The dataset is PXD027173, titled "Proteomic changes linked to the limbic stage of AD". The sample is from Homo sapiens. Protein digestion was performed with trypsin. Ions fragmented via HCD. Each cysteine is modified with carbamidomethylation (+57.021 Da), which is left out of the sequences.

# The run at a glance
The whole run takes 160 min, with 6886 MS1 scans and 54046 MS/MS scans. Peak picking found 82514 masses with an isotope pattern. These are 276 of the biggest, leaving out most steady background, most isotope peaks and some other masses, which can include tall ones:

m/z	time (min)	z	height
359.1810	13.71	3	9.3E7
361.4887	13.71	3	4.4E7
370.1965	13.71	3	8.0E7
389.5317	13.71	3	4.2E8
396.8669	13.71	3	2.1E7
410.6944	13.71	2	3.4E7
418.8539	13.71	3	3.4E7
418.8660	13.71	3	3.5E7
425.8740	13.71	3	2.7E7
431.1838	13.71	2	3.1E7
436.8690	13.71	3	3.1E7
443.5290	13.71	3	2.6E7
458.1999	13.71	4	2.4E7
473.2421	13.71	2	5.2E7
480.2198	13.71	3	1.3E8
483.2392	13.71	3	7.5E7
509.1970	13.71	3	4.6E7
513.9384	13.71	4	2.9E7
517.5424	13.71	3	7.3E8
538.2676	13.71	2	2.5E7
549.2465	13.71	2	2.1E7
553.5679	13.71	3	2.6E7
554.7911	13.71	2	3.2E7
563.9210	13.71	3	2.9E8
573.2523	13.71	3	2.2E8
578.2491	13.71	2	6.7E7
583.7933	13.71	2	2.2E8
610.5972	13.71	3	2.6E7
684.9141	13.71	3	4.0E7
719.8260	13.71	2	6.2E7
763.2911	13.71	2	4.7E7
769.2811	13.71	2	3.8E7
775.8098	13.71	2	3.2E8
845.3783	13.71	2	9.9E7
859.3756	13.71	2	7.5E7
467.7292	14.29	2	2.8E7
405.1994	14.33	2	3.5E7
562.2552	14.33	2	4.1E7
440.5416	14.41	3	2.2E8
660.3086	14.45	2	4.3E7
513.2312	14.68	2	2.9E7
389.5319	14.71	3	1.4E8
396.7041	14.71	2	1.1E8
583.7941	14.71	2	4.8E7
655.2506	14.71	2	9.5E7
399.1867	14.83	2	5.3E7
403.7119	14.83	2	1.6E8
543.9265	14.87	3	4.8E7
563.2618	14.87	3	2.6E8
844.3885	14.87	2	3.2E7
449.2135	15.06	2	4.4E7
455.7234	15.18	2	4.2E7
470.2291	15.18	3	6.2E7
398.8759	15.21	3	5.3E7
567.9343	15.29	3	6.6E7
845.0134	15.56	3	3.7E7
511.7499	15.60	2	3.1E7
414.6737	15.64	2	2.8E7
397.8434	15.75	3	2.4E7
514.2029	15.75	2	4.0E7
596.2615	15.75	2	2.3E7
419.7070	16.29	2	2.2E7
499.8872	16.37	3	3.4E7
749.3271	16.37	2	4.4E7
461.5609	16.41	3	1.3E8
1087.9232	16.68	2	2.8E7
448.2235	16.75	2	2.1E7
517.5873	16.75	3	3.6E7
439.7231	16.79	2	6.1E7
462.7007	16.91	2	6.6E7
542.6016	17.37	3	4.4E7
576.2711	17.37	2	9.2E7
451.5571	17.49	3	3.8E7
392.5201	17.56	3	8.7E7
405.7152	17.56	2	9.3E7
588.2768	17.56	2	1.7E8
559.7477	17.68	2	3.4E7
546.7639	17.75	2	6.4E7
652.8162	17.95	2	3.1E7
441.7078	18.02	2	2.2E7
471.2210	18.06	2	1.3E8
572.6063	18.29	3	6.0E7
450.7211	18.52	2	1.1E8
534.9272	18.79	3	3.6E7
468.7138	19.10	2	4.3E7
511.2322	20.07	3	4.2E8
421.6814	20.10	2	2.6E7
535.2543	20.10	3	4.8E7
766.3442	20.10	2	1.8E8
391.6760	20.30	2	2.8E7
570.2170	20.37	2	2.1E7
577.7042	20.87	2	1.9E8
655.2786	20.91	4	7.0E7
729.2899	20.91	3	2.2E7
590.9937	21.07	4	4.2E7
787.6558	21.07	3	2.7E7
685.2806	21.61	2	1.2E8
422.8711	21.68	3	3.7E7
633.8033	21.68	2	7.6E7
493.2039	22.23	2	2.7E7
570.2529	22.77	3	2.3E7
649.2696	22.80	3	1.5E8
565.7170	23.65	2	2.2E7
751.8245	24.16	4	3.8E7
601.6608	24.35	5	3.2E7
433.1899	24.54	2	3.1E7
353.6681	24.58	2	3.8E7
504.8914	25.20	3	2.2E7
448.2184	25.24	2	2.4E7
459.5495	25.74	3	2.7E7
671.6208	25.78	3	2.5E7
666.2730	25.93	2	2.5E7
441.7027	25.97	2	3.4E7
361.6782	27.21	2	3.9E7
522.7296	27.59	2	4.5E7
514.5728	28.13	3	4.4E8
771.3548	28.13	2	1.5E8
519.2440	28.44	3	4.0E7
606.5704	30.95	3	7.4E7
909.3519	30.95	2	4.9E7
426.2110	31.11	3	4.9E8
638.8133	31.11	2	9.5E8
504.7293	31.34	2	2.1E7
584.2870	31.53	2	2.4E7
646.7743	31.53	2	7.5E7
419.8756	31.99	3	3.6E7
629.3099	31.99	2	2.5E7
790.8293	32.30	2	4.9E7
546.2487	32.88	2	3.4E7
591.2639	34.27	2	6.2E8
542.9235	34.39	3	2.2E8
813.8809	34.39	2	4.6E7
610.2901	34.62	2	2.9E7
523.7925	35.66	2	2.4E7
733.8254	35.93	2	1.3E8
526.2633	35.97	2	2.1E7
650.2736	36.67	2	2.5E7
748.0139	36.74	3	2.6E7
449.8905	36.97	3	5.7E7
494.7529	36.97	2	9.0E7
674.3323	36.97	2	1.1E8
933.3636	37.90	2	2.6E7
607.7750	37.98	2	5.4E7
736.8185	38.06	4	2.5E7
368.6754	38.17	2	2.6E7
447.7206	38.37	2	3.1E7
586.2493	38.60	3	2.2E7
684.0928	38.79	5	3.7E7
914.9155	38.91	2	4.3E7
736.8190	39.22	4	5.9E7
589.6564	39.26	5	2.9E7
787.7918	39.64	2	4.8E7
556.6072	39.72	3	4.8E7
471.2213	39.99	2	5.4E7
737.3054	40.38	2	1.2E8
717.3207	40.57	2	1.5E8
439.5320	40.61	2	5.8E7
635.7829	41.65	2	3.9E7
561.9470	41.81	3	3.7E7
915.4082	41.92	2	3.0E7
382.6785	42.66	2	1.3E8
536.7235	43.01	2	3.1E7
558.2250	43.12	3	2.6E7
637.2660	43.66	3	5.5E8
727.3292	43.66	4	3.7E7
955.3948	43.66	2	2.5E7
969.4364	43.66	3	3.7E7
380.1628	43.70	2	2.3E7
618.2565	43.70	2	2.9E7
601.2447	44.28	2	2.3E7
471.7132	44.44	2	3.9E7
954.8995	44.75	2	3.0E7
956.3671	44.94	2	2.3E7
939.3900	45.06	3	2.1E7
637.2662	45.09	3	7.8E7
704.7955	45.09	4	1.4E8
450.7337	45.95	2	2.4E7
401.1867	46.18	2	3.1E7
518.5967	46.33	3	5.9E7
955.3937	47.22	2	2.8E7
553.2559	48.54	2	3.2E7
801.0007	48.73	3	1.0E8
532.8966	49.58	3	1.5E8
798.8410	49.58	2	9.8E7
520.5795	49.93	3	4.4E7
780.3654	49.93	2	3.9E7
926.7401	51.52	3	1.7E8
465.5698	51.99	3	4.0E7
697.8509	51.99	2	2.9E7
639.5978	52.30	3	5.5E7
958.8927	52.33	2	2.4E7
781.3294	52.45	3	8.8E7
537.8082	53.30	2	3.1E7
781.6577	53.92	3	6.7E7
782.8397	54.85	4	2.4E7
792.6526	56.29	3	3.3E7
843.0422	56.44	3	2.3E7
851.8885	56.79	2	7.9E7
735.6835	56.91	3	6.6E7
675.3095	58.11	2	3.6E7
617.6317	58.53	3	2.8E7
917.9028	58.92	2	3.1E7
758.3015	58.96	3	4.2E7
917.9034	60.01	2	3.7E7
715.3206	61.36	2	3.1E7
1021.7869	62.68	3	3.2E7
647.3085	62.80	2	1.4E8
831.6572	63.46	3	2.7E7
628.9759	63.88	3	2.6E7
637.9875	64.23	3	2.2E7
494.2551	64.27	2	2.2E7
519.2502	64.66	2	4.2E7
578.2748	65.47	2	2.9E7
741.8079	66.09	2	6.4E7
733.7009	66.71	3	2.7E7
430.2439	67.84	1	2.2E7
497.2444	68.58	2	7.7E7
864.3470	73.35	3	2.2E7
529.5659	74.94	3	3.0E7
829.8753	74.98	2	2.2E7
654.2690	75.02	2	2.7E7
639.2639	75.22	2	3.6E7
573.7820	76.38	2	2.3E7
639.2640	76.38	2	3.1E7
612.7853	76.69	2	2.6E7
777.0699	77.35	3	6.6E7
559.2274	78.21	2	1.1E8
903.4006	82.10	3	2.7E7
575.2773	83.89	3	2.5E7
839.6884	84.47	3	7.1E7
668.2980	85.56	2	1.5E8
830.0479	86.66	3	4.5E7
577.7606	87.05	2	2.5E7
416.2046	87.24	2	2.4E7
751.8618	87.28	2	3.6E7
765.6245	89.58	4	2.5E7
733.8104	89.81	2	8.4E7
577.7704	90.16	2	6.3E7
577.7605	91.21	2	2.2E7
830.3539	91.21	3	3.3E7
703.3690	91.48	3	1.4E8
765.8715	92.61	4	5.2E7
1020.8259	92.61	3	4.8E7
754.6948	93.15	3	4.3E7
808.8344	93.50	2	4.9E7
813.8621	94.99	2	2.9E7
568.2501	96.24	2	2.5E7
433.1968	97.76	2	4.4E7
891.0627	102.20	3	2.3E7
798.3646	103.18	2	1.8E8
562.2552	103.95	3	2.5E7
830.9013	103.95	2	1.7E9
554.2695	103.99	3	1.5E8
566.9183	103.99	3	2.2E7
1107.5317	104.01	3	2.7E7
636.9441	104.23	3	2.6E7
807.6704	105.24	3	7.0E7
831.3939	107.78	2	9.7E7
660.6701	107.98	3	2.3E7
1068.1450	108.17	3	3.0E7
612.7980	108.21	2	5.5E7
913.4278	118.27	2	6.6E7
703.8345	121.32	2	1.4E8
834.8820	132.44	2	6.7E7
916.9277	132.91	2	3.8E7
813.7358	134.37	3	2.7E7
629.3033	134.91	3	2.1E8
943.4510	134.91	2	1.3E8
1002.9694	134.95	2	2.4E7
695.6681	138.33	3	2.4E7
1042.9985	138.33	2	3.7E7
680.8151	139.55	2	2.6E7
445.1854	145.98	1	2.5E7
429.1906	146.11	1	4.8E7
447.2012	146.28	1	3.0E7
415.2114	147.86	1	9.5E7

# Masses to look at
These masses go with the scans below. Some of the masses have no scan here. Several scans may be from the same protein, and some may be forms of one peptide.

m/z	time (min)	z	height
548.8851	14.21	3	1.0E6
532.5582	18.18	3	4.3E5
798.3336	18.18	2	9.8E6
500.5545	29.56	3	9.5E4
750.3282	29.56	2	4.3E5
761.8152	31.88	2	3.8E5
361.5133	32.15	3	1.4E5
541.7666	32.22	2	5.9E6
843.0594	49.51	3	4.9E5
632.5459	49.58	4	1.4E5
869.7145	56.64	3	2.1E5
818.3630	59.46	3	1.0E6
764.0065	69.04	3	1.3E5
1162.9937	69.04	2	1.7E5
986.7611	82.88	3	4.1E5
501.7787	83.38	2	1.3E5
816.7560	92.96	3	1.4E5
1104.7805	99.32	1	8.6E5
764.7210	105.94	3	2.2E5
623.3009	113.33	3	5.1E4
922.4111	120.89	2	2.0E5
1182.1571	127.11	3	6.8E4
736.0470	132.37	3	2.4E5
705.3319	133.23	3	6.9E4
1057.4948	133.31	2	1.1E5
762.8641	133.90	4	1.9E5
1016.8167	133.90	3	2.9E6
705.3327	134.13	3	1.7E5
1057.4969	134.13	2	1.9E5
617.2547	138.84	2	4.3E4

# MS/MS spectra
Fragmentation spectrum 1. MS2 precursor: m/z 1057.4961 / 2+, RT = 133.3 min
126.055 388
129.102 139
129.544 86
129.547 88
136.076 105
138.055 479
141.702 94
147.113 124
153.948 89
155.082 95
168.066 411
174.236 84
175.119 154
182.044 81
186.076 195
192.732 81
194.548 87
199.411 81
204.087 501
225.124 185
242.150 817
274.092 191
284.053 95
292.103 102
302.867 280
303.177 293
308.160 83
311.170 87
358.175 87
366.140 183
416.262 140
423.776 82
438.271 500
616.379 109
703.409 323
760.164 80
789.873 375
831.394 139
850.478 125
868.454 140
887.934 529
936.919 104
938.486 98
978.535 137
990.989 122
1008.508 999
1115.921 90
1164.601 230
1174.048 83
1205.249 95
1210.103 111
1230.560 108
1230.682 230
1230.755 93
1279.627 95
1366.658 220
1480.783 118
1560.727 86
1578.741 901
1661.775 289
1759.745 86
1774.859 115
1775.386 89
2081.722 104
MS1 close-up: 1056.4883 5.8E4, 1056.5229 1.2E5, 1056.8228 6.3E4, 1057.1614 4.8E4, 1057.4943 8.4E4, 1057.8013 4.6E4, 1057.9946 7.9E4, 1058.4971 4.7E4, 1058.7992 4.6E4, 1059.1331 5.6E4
Peak assignments:
- 1008.508: parent-H3PO4++
- 1578.741: y14
- 242.150: b2
- 887.934: y16-H3PO4++
- 438.271: b4-H3PO4
- 789.873: y14++
- 703.409: y6
- 303.177: y2
- 1661.775: y15-H3PO4
- 1164.601: y10
- 1366.658: y12
- 225.124: b2-NH3
- 175.119: y1
- 416.262: y3
- 831.394: y15-H3PO4++
- 978.535: y8
- 850.478: y7
- 1774.859: y16-H3PO4
- 616.379: y5
- 936.919: y16++
- 1279.627: y11
- 1759.745: y15
- 1560.727: y14-H2O
Plausible peptides: {"LQIT[+79.9663]PDSN[+0.9840]GEQFSSLIQR": "90%"}

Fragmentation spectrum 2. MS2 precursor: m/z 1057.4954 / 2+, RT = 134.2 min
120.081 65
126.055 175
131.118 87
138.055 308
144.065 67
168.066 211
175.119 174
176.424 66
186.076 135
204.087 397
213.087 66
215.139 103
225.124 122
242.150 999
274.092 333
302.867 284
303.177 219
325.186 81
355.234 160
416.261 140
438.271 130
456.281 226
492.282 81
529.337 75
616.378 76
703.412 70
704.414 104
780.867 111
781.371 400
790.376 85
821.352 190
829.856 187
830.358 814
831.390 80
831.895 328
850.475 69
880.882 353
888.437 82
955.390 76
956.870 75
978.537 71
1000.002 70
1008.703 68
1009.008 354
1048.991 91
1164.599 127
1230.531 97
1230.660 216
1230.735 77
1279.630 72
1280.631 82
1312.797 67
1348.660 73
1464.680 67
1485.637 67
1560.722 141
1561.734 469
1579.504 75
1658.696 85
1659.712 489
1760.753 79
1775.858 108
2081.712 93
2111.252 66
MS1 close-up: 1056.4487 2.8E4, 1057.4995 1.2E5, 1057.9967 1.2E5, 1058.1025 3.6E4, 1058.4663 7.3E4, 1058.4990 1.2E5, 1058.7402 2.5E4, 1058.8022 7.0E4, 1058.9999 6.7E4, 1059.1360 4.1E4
Same precursor as scan 1. A modification may sit on another residue here, which would move the fragments between the two sites. Shared peaks include scan 1's y2, y3, y5, y6, y7, y8, y10 and y11.
Peak assignments:
- 242.150: b2
- 456.281: b4
- 303.177: y2
- 829.856: y14++
- 175.119: y1
- 355.234: b3
- 1560.722: y14-H3PO4
- 416.261: y3
- 438.271: b4-H2O
- 1164.599: y10
- 225.124: b2-NH3
- 780.867: y14-H3PO4++
- 1658.696: y14
- 1280.631: y11 isotope
- 831.390: y15-H3PO4++
- 616.378: y5
- 1348.660: y12-H3PO4
- 1279.630: y11
- 978.537: y8
- 703.412: y6
- 850.475: y7
- 120.081: Imm-F
Plausible peptides: {"LQITPDS[+79.9663]N[+0.9840]GEQFSSLIQR": "90%"}

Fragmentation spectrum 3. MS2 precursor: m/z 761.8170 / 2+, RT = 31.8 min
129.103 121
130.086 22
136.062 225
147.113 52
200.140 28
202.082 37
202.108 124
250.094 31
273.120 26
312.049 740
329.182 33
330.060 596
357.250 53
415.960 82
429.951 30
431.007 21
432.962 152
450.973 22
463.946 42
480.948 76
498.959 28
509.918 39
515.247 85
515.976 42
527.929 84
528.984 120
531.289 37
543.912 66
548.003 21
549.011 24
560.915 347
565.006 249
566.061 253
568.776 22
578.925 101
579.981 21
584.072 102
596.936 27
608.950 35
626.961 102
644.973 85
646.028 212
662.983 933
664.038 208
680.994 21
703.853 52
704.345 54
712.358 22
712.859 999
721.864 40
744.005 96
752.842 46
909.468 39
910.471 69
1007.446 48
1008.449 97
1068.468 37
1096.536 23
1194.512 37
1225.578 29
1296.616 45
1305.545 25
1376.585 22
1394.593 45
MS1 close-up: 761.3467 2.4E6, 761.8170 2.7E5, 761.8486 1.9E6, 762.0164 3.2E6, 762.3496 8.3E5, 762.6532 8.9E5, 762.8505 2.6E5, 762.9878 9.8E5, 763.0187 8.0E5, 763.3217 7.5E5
Peak assignments:
- 531.289: y5
- 202.082: b2
- 273.120: b3
Plausible peptides: {"SNATNS[+79.9663]SYSPTTGR": "20%", "SNATNSSYS[+79.9663]PTTGR": "15%", "SNAT[+79.9663]NSSYSPTTGR": "15%", "SNATNSS[+79.9663]YSPTTGR": "10%"}

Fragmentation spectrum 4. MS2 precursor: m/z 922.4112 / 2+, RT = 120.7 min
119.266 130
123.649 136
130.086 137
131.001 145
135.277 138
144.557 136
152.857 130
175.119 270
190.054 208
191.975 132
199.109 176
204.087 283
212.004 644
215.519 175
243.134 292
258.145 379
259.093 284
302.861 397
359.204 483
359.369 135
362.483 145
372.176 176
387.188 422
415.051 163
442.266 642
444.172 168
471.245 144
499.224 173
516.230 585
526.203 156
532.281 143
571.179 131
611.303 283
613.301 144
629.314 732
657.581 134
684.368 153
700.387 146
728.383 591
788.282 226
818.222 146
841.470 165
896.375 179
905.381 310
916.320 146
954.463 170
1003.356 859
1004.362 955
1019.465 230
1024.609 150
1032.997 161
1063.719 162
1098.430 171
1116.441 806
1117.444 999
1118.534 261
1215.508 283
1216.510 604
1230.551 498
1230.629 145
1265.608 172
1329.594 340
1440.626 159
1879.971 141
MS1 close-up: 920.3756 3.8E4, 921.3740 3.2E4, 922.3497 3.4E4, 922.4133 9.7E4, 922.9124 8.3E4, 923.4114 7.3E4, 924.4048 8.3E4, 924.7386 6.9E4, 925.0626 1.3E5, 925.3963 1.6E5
Peak assignments:
- 1117.444: y9 isotope
- 1004.362: y8 isotope
- 1003.356: y8
- 1116.441: y9
- 629.314: b6
- 728.383: b7
- 516.230: b5
- 359.204: y3
- 387.188: b4
- 258.145: b3
- 905.381: y8-H3PO4
- 611.303: b6-H2O
- 1215.508: y10
- 175.119: y1
- 372.176: internal-LEE
- 1098.430: y9-H2O
- 841.470: b8
- 526.203: y4
- 700.387: a7
- 916.320: y7
- 471.245: internal-EELV
Plausible peptides: {"SGLEELVLSEM[+15.9949]NS[+79.9663]PSR": "98%"}

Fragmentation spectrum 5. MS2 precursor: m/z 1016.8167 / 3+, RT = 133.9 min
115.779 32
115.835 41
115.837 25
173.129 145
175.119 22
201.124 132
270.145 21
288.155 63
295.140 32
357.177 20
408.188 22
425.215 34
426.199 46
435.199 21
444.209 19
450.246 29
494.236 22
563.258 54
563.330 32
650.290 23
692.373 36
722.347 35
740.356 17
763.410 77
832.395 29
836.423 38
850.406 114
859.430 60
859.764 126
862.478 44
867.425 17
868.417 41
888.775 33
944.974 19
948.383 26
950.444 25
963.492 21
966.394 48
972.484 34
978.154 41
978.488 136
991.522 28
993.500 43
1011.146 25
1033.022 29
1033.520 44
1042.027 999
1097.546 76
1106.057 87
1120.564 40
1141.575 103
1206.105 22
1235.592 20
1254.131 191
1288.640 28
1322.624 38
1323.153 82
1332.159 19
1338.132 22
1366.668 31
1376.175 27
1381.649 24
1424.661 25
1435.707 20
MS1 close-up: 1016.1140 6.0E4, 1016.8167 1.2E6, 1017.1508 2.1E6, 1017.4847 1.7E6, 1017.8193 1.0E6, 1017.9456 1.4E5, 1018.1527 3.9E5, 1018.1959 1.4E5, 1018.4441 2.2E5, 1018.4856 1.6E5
Peak assignments:
- 1042.027: y18++
- 1254.131: y22++
- 173.129: a2
- 201.124: b2
- 1141.575: y20++
- 1106.057: y19++
- 763.410: y6
- 1097.546: y19-NH3++
- 288.155: b3
- 966.394: b9
- 1033.520: y18-NH3++
- 862.478: y7
- 993.500: y17++
- 868.417: b9-H3PO4
- 1120.564: y9
- 1322.624: y11
- 692.373: y5
- 425.215: internal-PQAQ
- 563.330: y4
- 1033.022: y18-H2O++
- 450.246: y3
- 991.522: y8
- 1288.640: y23-H3PO4++
- 948.383: b9-H2O
- 1011.146: parent-NH3+++
- 1424.661: y25++
- 650.290: b12-NH3++
- 175.119: y1
- 270.145: b3-H2O
- 357.177: b4-H2O
- 1435.707: y12
- 1235.592: y10
- 444.209: b5-H3PO4
- 944.974: y16++
- 1332.159: y24-H3PO4++
- 740.356: b8-H3PO4
Plausible peptides: {"SLSSS[+79.9663]PQAQPPRPAELSDEEVAELFQR": "95%"}

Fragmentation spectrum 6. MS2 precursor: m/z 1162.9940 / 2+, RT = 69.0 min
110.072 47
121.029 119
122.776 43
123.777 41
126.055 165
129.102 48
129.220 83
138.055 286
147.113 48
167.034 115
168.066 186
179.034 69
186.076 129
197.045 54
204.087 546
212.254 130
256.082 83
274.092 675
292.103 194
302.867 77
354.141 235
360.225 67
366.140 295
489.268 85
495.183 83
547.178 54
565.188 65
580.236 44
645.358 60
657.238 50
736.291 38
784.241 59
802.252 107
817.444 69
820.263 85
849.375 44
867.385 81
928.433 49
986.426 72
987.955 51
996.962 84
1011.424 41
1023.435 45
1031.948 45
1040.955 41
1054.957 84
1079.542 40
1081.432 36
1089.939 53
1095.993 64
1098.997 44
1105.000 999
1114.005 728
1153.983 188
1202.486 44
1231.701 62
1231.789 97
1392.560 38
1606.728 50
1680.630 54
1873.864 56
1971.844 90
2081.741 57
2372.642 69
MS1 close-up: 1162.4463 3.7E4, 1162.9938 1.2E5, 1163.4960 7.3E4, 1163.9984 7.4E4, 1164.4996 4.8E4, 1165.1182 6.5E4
Peak assignments:
- 1114.005: parent-H3PO4++
- 354.141: b3
- 1153.983: parent-H2O++
- 1971.844: y18
- 489.268: y4
- 1054.957: y19++
- 867.385: b8
- 986.426: y18++
- 817.444: y8
- 360.225: y3
- 645.358: y6
- 1873.864: y18-H3PO4
- 1680.630: b15
- 1089.939: b20++
- 129.102: y1-H2O
- 147.113: y1
- 110.072: Imm-H
- 1023.435: b10-H3PO4
- 580.236: b5
- 849.375: b8-H2O
- 1040.955: b20-H3PO4++
- 736.291: b7-H2O
- 1081.432: b20-NH3++
Plausible peptides: {"SEHPESSLSS[+79.9663]EEETAGVENVK": "50%", "SEHPESSLS[+79.9663]SEEETAGVENVK": "45%"}

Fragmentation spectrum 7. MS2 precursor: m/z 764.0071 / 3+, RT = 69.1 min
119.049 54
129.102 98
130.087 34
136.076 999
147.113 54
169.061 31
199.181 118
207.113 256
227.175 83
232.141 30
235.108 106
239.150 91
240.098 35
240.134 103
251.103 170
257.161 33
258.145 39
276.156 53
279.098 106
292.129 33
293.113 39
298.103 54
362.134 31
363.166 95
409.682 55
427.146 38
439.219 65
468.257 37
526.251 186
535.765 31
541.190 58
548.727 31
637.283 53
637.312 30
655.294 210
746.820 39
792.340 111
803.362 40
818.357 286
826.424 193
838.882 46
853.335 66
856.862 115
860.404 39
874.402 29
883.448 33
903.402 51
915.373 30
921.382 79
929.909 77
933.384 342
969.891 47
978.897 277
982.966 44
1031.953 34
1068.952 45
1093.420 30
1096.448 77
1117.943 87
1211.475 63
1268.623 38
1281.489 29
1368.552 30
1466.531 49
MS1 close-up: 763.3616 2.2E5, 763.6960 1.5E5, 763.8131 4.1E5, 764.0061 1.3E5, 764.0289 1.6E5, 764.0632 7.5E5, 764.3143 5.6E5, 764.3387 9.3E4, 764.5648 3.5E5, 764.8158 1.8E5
Peak assignments:
- 826.424: y16++
- 541.190: b5-H3PO4
- 298.103: b3-H3PO4
- 427.146: b4-H3PO4
- 1268.623: y12
- 883.448: y17++
- 535.765: y10++
- 169.061: b2-H3PO4
- 232.141: y2
- 874.402: y8
Plausible peptides: {"[+42.0106]-S[+79.9663]GEENPASKPTPVQDVQGDGR": "90%"}

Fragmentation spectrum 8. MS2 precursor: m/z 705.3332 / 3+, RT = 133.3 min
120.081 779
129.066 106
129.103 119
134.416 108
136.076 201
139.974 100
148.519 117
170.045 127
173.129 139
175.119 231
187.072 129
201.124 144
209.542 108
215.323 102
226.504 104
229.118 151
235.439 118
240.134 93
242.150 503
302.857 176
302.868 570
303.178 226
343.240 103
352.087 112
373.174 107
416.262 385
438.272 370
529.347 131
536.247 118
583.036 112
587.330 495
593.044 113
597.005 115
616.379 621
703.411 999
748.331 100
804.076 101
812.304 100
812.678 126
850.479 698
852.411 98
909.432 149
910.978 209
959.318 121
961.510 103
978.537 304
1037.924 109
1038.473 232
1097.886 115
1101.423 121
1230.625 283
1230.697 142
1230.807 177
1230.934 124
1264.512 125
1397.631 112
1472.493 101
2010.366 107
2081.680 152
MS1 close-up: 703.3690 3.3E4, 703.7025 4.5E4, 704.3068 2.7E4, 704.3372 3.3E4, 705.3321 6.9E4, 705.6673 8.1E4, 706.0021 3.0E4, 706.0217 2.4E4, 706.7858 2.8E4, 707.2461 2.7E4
The same neutral mass as scan 1, at another charge and at about the same time. The peaks in common include that scan's b2, y1, y2, y3, y5, y6, y7 and y8.
Peak assignments:
- 703.411: y6
- 120.081: Imm-F
- 850.479: y7
- 616.379: y5
- 242.150: b2
- 416.262: y3
- 438.272: b4-H3PO4
- 978.537: y8
- 1038.473: b10-H3PO4
- 175.119: y1
- 303.178: y2
- 909.432: b9-H3PO4
- 201.124: internal-SL
- 173.129: internal-SL-CO
- 529.347: y4
- 187.072: internal-GE
- 1264.512: b11
- 536.247: b4
- 961.510: y8-NH3
- 748.331: b6
- 852.411: b8-H3PO4
Plausible peptides: {"LQIT[+79.9663]PDSN[+0.9840]GEQFSSLIQR": "90%"}

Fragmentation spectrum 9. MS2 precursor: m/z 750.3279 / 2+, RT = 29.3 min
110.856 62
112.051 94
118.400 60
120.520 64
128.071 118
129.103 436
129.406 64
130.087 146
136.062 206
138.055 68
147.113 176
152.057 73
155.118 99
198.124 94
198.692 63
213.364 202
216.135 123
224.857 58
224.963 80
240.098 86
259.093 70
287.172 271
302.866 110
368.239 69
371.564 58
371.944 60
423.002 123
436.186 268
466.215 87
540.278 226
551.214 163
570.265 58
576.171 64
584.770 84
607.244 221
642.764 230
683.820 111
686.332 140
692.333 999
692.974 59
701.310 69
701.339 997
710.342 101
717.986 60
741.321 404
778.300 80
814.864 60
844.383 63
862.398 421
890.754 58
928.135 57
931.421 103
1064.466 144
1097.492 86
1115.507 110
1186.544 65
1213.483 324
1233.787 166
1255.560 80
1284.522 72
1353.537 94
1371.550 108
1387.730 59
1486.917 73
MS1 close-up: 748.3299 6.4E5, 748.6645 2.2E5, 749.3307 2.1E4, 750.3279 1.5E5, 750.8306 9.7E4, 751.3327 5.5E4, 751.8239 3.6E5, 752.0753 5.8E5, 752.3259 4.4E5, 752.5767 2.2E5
Peak assignments:
- 701.339: parent-H3PO4++
- 129.103: y1-H2O
- 862.398: y7
- 741.321: parent-H2O++
- 1213.483: y10
- 287.172: b3
- 436.186: y3
- 642.764: y11++
- 540.278: b6-H3PO4
- 607.244: y10++
- 147.113: y1
- 551.214: y4
- 130.087: y1-NH3
- 1064.466: b10
- 216.135: b2
- 1115.507: y10-H3PO4
- 1371.550: y12
- 931.421: b9-H2O
- 1353.537: b12
- 198.124: b2-H2O
- 466.215: b9-H2O++
- 1255.560: b12-H3PO4
- 1284.522: y11
- 1186.544: y11-H3PO4
- 844.383: y7-H2O
Plausible peptides: {"KSAPSS[+79.9663]PTLDCEK": "98%"}

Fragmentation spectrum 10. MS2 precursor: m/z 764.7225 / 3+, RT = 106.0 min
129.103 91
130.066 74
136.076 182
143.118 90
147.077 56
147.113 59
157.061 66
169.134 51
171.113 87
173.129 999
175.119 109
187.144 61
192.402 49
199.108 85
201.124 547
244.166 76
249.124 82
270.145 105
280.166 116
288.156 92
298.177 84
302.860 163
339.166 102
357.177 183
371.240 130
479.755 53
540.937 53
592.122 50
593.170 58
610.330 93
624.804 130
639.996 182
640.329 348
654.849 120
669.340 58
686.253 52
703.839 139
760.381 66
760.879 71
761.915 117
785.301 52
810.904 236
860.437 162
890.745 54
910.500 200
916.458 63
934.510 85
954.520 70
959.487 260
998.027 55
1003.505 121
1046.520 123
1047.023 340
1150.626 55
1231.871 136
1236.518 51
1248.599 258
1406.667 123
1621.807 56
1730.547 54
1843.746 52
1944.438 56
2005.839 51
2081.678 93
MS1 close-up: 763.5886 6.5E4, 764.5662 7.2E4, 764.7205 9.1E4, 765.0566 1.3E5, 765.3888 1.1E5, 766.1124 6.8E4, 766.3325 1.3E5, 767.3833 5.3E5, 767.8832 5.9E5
Peak assignments:
- 173.129: a2
- 201.124: b2
- 959.487: y18++
- 1248.599: y11
- 810.904: y15++
- 910.500: y18-H3PO4++
- 357.177: b4-H2O
- 860.437: y16++
- 703.839: y13++
- 371.240: y3
- 624.804: y11++
- 1406.667: y13
- 1046.520: y20++
- 654.849: y13-H3PO4++
- 761.915: y15-H3PO4++
- 280.166: internal-PTV-H2O
- 175.119: y1
- 270.145: b3-H2O
- 288.156: b3
- 171.113: internal-PT-CO
- 199.108: internal-PT
- 298.177: internal-PTV
- 760.879: y14++ isotope
- 760.381: y14++
- 1150.626: y11-H3PO4
Plausible peptides: {"SLSSPTVTLSAPLEGAKDS[+79.9663]PVR": "90%"}

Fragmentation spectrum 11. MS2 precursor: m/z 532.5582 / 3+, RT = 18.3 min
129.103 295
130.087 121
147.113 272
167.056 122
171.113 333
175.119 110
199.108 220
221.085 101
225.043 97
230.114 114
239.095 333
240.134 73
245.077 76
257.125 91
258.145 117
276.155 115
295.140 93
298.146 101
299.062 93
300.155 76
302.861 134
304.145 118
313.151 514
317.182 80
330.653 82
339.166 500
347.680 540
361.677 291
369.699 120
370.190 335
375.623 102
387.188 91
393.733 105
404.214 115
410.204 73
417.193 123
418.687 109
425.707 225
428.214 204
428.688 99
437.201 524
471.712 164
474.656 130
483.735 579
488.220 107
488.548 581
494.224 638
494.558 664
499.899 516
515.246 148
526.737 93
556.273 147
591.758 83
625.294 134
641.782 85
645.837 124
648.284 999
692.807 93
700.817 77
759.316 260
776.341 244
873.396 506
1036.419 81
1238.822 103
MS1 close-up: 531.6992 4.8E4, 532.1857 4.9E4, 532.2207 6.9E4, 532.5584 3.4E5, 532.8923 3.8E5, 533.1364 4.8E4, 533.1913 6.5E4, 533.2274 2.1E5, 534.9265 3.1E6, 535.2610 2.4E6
Peak assignments:
- 648.284: y5
- 437.201: y7++
- 499.899: parent-H3PO4+++
- 873.396: y7
- 171.113: a2
- 129.103: y1-H2O
- 147.113: y1
- 759.316: y6-NH3
- 776.341: y6
- 199.108: b2
- 428.214: b4
- 471.712: y8-H3PO4++
- 515.246: y4-H2O
- 556.273: b5
- 625.294: b6-H3PO4
- 130.087: y1-NH3
- 258.145: y2-H2O
- 276.155: y2
- 404.214: y3
- 428.688: y7-NH3++
- 387.188: y3-NH3
- 700.817: y12-H3PO4++
- 300.155: b3
- 410.204: b4-H2O
Plausible peptides: {"PTTQQS[+79.9663]PQDEQEK": "99%"}

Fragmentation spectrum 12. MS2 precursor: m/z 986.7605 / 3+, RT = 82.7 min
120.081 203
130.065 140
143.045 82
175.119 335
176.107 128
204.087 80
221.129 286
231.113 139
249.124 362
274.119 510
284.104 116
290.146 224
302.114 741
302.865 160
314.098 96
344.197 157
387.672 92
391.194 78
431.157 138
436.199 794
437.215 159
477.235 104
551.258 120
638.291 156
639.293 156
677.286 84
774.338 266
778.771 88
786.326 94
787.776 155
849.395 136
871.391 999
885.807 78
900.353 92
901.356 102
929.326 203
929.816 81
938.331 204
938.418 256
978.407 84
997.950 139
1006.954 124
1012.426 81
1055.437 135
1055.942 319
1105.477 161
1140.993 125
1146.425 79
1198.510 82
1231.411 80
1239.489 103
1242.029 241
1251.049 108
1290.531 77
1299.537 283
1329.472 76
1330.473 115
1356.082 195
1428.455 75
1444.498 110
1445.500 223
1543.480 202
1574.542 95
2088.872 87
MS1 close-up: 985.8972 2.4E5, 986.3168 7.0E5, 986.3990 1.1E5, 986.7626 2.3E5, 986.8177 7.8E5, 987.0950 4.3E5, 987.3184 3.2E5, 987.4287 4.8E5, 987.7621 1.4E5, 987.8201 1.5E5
Peak assignments:
- 871.391: y9
- 436.199: y9++
- 249.124: b2
- 175.119: y1
- 1055.942: y20++ isotope
- 221.129: a2
- 774.338: y8
- 290.146: y2
- 120.081: Imm-F
- 344.197: b3-H2O
- 231.113: b2-H2O
- 849.395: b8
- 1055.437: y20++
- 477.235: b4
- 387.672: y8++
- 677.286: y7
- 1198.510: b23++
- 391.194: y3
- 1290.531: y25-NH3++
Plausible peptides: {"FTIDSDAVSASSPEKES[+79.9663]QQPPGGGDTDR": "60%", "FTIDSDAVSASS[+79.9663]PEKESQQPPGGGDTDR": "20%", "FTIDSDAVSAS[+79.9663]SPEKESQQPPGGGDTDR": "5%"}

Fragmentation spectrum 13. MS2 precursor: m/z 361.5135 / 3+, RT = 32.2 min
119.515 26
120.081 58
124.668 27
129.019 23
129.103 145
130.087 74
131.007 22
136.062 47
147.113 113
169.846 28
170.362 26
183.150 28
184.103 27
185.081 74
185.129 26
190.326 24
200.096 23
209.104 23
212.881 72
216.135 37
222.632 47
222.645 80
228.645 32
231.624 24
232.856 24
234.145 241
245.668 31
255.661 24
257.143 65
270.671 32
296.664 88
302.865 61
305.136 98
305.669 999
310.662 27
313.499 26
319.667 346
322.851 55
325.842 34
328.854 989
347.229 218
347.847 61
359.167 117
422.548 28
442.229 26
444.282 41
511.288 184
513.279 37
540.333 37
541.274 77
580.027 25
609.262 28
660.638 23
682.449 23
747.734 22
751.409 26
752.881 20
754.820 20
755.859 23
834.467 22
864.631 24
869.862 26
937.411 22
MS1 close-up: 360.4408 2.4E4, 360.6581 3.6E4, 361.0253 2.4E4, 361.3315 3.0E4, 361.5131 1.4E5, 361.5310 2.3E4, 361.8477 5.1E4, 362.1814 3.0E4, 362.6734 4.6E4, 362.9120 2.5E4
Peak assignments:
- 328.854: parent-H3PO4+++
- 319.667: b6-H3PO4++
- 234.145: y2
- 347.229: y3
- 129.103: y1-H2O
- 359.167: b3
- 147.113: y1
- 222.645: y4++
- 541.274: b5-H3PO4
- 130.087: y1-NH3
- 444.282: y4
- 216.135: y2-H2O
- 751.409: b7-H3PO4
Plausible peptides: {"SRDLS[+79.9663]PISK": "98%"}

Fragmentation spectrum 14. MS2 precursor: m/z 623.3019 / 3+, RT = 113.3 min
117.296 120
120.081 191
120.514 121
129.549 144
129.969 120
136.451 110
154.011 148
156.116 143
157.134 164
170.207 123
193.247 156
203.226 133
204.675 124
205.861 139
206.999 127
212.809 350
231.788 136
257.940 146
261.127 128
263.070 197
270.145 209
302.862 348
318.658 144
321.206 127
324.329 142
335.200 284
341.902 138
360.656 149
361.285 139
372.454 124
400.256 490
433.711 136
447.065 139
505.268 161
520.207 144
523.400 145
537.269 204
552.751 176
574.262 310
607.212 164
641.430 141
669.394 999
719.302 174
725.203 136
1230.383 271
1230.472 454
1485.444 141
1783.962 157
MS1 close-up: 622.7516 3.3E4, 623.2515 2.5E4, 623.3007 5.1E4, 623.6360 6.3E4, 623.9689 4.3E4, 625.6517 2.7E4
Peak assignments:
- 669.394: y7
- 400.256: y4
- 335.200: y7++
- 270.145: internal-PAT
- 263.070: b2
- 719.302: b7
- 520.207: b5
Plausible peptides: {"M[+15.9949]DSAVQASLS[+79.9663]LPATPVGK": "55%", "M[+15.9949]DSAVQAS[+79.9663]LSLPATPVGK": "35%"}

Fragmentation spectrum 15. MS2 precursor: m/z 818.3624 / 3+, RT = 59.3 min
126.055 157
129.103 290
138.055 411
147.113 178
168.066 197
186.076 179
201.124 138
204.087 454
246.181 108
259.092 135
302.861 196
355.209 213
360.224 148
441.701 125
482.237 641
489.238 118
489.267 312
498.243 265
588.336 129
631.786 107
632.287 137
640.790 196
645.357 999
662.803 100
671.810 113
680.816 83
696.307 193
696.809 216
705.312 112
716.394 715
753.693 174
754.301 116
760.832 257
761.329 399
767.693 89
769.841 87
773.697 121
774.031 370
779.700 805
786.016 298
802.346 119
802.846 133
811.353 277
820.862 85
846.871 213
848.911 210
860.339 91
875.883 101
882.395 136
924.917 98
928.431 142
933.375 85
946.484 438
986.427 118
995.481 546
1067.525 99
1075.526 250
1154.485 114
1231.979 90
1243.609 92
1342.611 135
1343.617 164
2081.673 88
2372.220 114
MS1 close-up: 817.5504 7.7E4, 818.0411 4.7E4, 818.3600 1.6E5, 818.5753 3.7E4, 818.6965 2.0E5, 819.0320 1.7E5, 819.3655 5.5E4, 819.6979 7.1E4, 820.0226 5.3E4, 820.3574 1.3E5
Peak assignments:
- 645.357: y6
- 716.394: y7
- 482.237: b4
- 995.481: b9
- 946.484: y9
- 489.267: y4
- 129.103: y1-H2O
- 498.243: b9++
- 1075.526: y10
- 640.790: b12-H3PO4++
- 147.113: y1
- 360.224: y3
- 201.124: internal-SL
- 882.395: b8
- 259.092: internal-EE
- 588.336: y5
- 441.701: b8++
- 489.238: b9-H2O++
- 986.427: y18++
- 754.301: b13++
- 1154.485: y21-NH3++
- 705.312: b13-H3PO4++
- 246.181: y2
- 860.339: b15-H2O++
- 769.841: b14-H3PO4++
- 820.862: y15-H2O++
- 933.375: b17++
- 680.816: y13-H3PO4++
Plausible peptides: {"KSEHPESSLSS[+79.9663]EEETAGVENVK": "70%", "KSEHPESSLS[+79.9663]SEEETAGVENVK": "30%"}

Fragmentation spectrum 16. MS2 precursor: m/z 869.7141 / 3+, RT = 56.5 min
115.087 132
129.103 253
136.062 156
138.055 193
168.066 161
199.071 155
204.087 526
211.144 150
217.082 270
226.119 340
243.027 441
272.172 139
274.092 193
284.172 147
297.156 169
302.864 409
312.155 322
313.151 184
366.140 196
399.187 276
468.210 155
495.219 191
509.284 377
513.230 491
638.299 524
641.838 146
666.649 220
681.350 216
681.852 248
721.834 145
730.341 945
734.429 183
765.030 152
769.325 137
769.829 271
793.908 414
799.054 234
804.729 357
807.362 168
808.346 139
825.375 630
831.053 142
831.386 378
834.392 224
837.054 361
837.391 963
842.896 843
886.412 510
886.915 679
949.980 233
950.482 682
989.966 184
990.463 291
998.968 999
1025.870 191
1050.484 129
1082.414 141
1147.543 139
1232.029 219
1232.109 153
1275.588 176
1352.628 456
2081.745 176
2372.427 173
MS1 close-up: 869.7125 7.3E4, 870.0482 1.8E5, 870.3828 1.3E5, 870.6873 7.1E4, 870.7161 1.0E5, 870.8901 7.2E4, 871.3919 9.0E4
Peak assignments:
- 998.968: y17++
- 837.391: parent-H3PO4+++ isotope
- 730.341: y12++
- 842.896: y14++
- 886.915: y15++ isotope
- 825.375: b8-H3PO4
- 638.299: y10++
- 886.412: y15++
- 513.230: b5-H3PO4
- 793.908: y14-H3PO4++
- 509.284: y4
- 837.054: parent-H3PO4+++
- 226.119: internal-PQ
- 312.155: b3-H2O
- 990.463: y17-NH3++
- 399.187: b4-H3PO4
- 217.082: b2
- 129.103: y1-H2O
- 681.852: y12-H3PO4++ isotope
- 949.980: y17-H3PO4++
- 681.350: y12-H3PO4++
- 989.966: y17-H2O++
- 313.151: internal-PQS
- 734.429: y6
- 1275.588: y10
- 199.071: b2-H2O
- 284.172: y2
- 721.834: y12-NH3++
- 1147.543: b11-H3PO4
- 1050.484: b10-H3PO4
Plausible peptides: {"DTLS[+79.9663]NPQSPQPSPYNS[+79.9663]PKPQHK": "90%", "DT[+79.9663]LSNPQSPQPSPYNS[+79.9663]PKPQHK": "5%"}

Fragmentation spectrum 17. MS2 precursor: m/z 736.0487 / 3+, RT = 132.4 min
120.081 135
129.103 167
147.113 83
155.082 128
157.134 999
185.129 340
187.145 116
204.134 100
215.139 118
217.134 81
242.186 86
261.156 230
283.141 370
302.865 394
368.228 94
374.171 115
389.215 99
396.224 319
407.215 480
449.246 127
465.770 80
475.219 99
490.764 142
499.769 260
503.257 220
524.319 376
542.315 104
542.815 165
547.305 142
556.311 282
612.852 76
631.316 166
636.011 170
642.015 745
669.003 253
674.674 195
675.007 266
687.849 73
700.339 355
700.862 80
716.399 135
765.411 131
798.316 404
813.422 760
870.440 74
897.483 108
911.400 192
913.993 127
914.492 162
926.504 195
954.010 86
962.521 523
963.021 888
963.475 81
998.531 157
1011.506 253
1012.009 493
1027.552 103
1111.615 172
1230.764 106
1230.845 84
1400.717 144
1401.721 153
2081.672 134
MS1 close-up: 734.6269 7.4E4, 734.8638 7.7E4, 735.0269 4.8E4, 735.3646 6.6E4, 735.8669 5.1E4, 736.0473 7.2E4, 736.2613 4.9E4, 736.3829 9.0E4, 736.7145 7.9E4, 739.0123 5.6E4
Peak assignments:
- 157.134: a2
- 963.021: y18-H3PO4++ isotope
- 813.422: y8-H3PO4
- 962.521: y18-H3PO4++
- 1012.009: y18++ isotope
- 407.215: y8-H3PO4++
- 798.316: y7
- 524.319: internal-PGQLK
- 283.141: internal-PGQ
- 700.339: y7-H3PO4
- 185.129: b2
- 396.224: internal-LPGQ
- 675.007: y18+++ isotope
- 1011.506: y18++
- 261.156: y3
- 503.257: y5
- 926.504: y9-H3PO4
- 674.674: y18+++
- 911.400: y8
- 129.103: y1-H2O
- 631.316: y6
- 914.492: y17-H3PO4++ isotope
- 1401.721: y13-H3PO4 isotope
- 1400.717: y13-H3PO4
- 120.081: Imm-F
- 155.082: internal-PG
- 449.246: b5-H2O
- 913.993: y17-H3PO4++
- 215.139: internal-TL
- 187.145: internal-TL-CO
- 374.171: internal-PFE
- 1027.552: y10-H3PO4
- 204.134: y2
- 475.219: internal-PFET
- 389.215: y4
- 242.186: internal-LK
- 147.113: y1
- 700.862: y13-H3PO4++
- 870.440: y15++
Plausible peptides: {"ALPGQLKPFETLLS[+79.9663]QNQGGK": "99%"}

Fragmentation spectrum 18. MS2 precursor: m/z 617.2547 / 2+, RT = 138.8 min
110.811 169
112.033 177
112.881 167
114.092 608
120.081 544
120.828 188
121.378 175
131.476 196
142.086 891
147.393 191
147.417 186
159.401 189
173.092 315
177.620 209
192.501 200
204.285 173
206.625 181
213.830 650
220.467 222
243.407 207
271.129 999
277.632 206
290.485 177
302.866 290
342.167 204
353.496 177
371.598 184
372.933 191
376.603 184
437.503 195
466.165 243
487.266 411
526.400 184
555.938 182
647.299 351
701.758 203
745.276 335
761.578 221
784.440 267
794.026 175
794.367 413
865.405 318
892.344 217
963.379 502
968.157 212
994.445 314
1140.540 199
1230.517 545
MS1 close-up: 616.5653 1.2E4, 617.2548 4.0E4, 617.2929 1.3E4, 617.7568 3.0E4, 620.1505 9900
Peak assignments:
- 271.129: b2
- 142.086: b1
- 114.092: a1
- 120.081: Imm-F
- 963.379: y7
- 794.367: y6-H3PO4
- 487.266: y4-H3PO4
- 647.299: y5-H3PO4
- 745.276: y5
- 865.405: y7-H3PO4
- 994.445: y8-H3PO4
- 892.344: y6
- 342.167: b3
Plausible peptides: {"[+42.0106]-VEAFCAT[+79.9663]WK": "99%"}

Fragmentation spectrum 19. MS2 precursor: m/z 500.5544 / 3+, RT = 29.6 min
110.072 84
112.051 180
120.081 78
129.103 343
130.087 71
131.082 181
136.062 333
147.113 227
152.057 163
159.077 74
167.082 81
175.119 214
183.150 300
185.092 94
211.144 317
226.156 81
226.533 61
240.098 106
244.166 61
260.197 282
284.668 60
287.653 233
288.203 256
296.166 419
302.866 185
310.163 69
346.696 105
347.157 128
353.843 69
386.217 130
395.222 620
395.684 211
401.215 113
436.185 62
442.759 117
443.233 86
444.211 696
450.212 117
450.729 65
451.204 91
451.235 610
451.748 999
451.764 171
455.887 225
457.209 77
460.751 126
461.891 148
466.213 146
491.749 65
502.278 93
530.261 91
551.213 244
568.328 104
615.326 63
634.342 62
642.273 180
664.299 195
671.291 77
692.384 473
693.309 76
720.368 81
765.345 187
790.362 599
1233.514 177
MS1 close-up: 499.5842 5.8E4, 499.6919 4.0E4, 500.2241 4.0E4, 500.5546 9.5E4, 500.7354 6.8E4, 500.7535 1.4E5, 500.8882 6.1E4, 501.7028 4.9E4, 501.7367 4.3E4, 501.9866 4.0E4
The same neutral mass as scan 9, in a different charge state and at about the same time. Shared peaks include that scan's y1, y3 and y4.
Peak assignments:
- 129.103: y1-H2O
- 551.213: y4
- 147.113: y1
- 664.299: y5
- 765.345: y6
- 466.213: b9-H2O++
- 130.087: y1-NH3
- 436.185: y3
Plausible peptides: {"KSAPSS[+79.9663]PTLDCEK": "80%", "KS[+79.9663]APSSPTLDCEK": "5%", "KSAPS[+79.9663]SPTLDCEK": "5%"}

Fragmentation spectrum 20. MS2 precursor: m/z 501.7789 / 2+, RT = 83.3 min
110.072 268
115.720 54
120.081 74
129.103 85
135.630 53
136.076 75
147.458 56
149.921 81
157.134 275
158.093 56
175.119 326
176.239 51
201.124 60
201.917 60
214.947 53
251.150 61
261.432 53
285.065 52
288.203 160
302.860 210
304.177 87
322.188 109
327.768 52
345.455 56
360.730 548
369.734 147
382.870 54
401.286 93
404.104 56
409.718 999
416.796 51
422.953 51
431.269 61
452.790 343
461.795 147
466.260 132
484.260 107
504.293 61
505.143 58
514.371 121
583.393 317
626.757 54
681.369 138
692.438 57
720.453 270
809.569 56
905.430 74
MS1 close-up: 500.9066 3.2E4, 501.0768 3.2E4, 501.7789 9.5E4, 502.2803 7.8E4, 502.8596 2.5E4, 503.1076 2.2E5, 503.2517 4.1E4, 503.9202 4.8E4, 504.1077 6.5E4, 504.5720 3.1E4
Peak assignments:
- 409.718: y6++
- 360.730: y6-H3PO4++
- 452.790: parent-H3PO4++
- 175.119: y1
- 583.393: y5-H3PO4
- 157.134: a2
- 720.453: y6-H3PO4
- 110.072: Imm-H
- 288.203: y2
- 681.369: y5
- 466.260: y7++
- 514.371: y4
- 322.188: b3
- 401.286: y3
- 304.177: b3-H2O
- 504.293: b5-H3PO4
- 251.150: internal-LH
- 158.093: y1-NH3
Plausible peptides: {"ALHS[+79.9663]LLLR": "99%"}

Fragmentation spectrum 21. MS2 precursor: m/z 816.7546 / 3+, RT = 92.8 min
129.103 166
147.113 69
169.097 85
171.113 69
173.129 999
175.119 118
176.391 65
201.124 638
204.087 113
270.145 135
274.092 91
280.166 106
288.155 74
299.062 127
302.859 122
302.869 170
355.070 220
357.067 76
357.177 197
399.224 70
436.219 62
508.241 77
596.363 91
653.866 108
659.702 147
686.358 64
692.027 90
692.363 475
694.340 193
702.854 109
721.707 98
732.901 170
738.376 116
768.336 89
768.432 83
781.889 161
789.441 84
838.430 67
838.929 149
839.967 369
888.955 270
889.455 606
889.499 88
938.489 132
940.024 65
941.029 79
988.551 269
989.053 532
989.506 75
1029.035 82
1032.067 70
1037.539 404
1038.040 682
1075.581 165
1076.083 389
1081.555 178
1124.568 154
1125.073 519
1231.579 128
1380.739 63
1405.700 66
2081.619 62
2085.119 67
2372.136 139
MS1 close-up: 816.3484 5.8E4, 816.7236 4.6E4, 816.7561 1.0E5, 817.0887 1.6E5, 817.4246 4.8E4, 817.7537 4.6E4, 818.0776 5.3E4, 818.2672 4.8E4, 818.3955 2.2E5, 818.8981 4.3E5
Compared with scan 10, the neutral mass is about 156.10 Da heavier. The peaks in common include scan 10's b2, b3 and y1. Moved by the same mass, divided by the ion's charge: scan 10's y11++ to 702.854 (y12++ here), y13++ to 781.889 (y14++ here), y14++ to 838.430 (y15++ here), y15++ to 888.955 (y16++ here), y16++ to 938.489 (y17++ here).
Peak assignments:
- 173.129: a2
- 1038.040: y19++ isotope
- 201.124: b2
- 989.053: y19-H3PO4++ isotope
- 1037.539: y19++
- 1076.083: y21-H3PO4++ isotope
- 839.967: y16-H3PO4++
- 888.955: y16++
- 988.551: y19-H3PO4++
- 357.177: b4-H2O
- 694.340: y5
- 732.901: y14-H3PO4++
- 1075.581: y21-H3PO4++
- 781.889: y14++
- 1124.568: y21++
- 270.145: b3-H2O
- 938.489: y17++
- 175.119: y1
- 738.376: y13++
- 702.854: y12++
- 653.866: y12-H3PO4++
- 596.363: y5-H3PO4
- 889.499: y17-H3PO4++
- 169.097: internal-AP
- 789.441: y15-H3PO4++
- 1029.035: y19-NH3++
- 288.155: b3
- 1032.067: y20-H3PO4++
- 399.224: internal-PTVT
- 838.430: y15++
- 940.024: y18-H3PO4++
Plausible peptides: {"SLSSPTVTLSAPLEGAKDS[+79.9663]PVRR": "99%"}

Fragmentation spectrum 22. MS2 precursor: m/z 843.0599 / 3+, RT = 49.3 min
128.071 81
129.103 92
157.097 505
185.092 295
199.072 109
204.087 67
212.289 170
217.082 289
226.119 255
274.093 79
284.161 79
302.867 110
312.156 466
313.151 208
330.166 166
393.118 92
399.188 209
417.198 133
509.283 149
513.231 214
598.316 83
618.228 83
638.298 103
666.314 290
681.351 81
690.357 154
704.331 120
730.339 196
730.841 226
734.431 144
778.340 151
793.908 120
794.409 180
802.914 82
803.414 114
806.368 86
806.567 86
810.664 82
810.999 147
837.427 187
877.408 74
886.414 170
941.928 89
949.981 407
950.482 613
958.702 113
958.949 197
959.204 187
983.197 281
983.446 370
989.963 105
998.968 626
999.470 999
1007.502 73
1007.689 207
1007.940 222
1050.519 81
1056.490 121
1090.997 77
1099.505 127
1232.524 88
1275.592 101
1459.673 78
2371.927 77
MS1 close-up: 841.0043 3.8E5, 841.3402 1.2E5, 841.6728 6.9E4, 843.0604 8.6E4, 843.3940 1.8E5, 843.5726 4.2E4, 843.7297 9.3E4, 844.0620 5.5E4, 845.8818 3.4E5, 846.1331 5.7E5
Relative to scan 16, this peptide measures about 79.96 Da lighter. Shared peaks include that scan's b2, y4, y6, y10, y10++, y12++, y15++ and y17++.
Peak assignments:
- 999.470: y17++ isotope
- 998.968: y17++
- 950.482: y17-H3PO4++ isotope
- 312.156: b3-H2O
- 949.981: y17-H3PO4++
- 217.082: b2
- 730.841: y12++ isotope
- 513.231: b5-H2O
- 399.188: b4-H2O
- 313.151: internal-PQS
- 730.339: y12++
- 837.427: y15-H3PO4++
- 794.409: y14-H3PO4++ isotope
- 886.414: y15++
- 330.166: b3
- 509.283: y4
- 734.431: y6
- 417.198: b4
- 1099.505: y19++
- 793.908: y14-H3PO4++
- 199.072: b2-H2O
- 989.963: y17-H2O++
- 638.298: y10++
- 1275.592: y10
- 129.103: y1-H2O
- 941.928: y16-NH3++
- 681.351: y12-H3PO4++
- 1050.519: y19-H3PO4++
- 1459.673: y12
- 1090.997: y19-NH3++
- 877.408: y15-H2O++
Plausible peptides: {"DTLSNPQSPQPSPYNS[+79.9663]PKPQHK": "85%"}

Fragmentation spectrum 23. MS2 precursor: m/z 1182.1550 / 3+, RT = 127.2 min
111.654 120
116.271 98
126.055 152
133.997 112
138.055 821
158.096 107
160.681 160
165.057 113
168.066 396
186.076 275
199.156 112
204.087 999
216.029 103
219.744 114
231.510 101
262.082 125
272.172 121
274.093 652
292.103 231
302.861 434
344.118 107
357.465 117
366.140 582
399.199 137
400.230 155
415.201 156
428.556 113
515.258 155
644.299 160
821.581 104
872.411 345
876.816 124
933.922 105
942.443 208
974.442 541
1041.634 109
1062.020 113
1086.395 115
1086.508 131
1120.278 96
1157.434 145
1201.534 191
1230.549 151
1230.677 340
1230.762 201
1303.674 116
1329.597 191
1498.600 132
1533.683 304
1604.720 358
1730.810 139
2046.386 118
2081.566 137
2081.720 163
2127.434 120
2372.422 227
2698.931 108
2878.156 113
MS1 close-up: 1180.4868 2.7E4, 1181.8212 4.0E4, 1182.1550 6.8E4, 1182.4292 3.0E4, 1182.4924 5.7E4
Peak assignments:
- 974.442: y17++
- 1604.720: y14
- 872.411: y7
- 1533.683: y13
- 942.443: y17-CH4SO++
- 1201.534: y10
- 1329.597: y11
- 644.299: y5
- 415.201: internal-PM[+15.9949]VA
- 515.258: y4
- 400.230: y3
- 1157.434: b12-H3PO4
- 399.199: b4
- 1498.600: b16-H3PO4
- 1086.508: y9
- 272.172: y2
- 1086.395: b11-H3PO4
Plausible peptides: {"AAQQDSDS[+79.9663]DGEALGGNPM[+15.9949]VAGFQDDVDLEDQPR isolated at M+1": "45%", "AAQQDS[+79.9663]DSDGEALGGNPM[+15.9949]VAGFQDDVDLEDQPR isolated at M+1": "45%"}

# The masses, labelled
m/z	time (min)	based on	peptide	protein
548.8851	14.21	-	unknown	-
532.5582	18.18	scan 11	PTTQQS[+79.9663]PQDEQEK	VPS35
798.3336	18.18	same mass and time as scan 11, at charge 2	PTTQQS[+79.9663]PQDEQEK	VPS35
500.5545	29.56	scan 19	KSAPSS[+79.9663]PTLDCEK (site uncertain)	NDEL1
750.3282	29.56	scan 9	KSAPSS[+79.9663]PTLDCEK	NDEL1
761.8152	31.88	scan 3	SNATNS[+79.9663]SYSPTTGR (only a guess)	TIAM1, if the peptide is right
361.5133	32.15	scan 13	SRDLS[+79.9663]PISK	CACNG3
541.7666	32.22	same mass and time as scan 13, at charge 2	SRDLS[+79.9663]PISK	CACNG3
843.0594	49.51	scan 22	DTLSNPQSPQPSPYNS[+79.9663]PKPQHK	NEDD4L
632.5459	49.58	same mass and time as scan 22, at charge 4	DTLSNPQSPQPSPYNS[+79.9663]PKPQHK	NEDD4L
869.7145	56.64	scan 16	DTLS[+79.9663]NPQSPQPSPYNS[+79.9663]PKPQHK (site uncertain)	NEDD4L
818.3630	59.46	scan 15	KSEHPESSLSS[+79.9663]EEETAGVENVK (site uncertain)	PTPRN2
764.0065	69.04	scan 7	[+42.0106]-S[+79.9663]GEENPASKPTPVQDVQGDGR	PAFAH1B3
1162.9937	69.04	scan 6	SEHPESSLSS[+79.9663]EEETAGVENVK (site uncertain)	PTPRN2
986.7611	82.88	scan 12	FTIDSDAVSASSPEKES[+79.9663]QQPPGGGDTDR (site uncertain)	TIAM1
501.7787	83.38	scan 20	ALHS[+79.9663]LLLR	PAFAH1B3
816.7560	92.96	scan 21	SLSSPTVTLSAPLEGAKDS[+79.9663]PVRR	NEDD4L
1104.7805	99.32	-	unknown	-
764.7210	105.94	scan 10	SLSSPTVTLSAPLEGAKDS[+79.9663]PVR	NEDD4L
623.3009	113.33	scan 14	M[+15.9949]DSAVQASLS[+79.9663]LPATPVGK (site uncertain)	NDEL1
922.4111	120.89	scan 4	SGLEELVLSEM[+15.9949]NS[+79.9663]PSR	GRIPAP1
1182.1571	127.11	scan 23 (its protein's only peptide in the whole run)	AAQQDSDS[+79.9663]DGEALGGNPM[+15.9949]VAGFQDDVDLEDQPR isolated at M+1 (site uncertain)	RABL6 (rests on one peptide)
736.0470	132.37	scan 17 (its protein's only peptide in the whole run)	ALPGQLKPFETLLS[+79.9663]QNQGGK	GSTP1 (rests on one peptide)
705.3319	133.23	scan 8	LQIT[+79.9663]PDSN[+0.9840]GEQFSSLIQR	NEDD4L
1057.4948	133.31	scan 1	LQIT[+79.9663]PDSN[+0.9840]GEQFSSLIQR	NEDD4L
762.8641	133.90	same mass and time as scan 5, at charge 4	SLSSS[+79.9663]PQAQPPRPAELSDEEVAELFQR	GRIPAP1
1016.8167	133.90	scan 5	SLSSS[+79.9663]PQAQPPRPAELSDEEVAELFQR	GRIPAP1
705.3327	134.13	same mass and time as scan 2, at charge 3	LQITPDS[+79.9663]N[+0.9840]GEQFSSLIQR	NEDD4L
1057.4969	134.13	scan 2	LQITPDS[+79.9663]N[+0.9840]GEQFSSLIQR	NEDD4L
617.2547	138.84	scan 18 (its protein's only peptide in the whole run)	[+42.0106]-VEAFCAT[+79.9663]WK	FABP7 (rests on one peptide)

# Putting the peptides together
- Scans 1, 2, 8, 10, 16, 21 and 22: 4 peptides of E3 ubiquitin-protein ligase NEDD4-like (NEDD4L, Q96PU5). These scans cover residues 315-332, 446-468 and 472-493 of its 975 residues.
- Scans 4 and 5: 2 peptides of GRIP1-associated protein 1 (GRIPAP1, Q4V328). These scans cover residues 643-658 and 688-714 of its 841 residues.
- Scans 6 and 15: 2 peptides of Receptor-type tyrosine-protein phosphatase N2 (PTPRN2, Q92932). These scans cover residues 427-448 of its 1015 residues.
- Scans 7 and 20: 2 peptides of Platelet-activating factor acetylhydrolase IB subunit alpha1 (PAFAH1B3, Q15102). These scans cover residues 2-22 and 207-214 of its 231 residues.
- Scans 9, 14 and 19: 2 peptides of Nuclear distribution protein nudE-like 1 (NDEL1, Q9GZM8). These scans cover residues 193-223 of its 345 residues.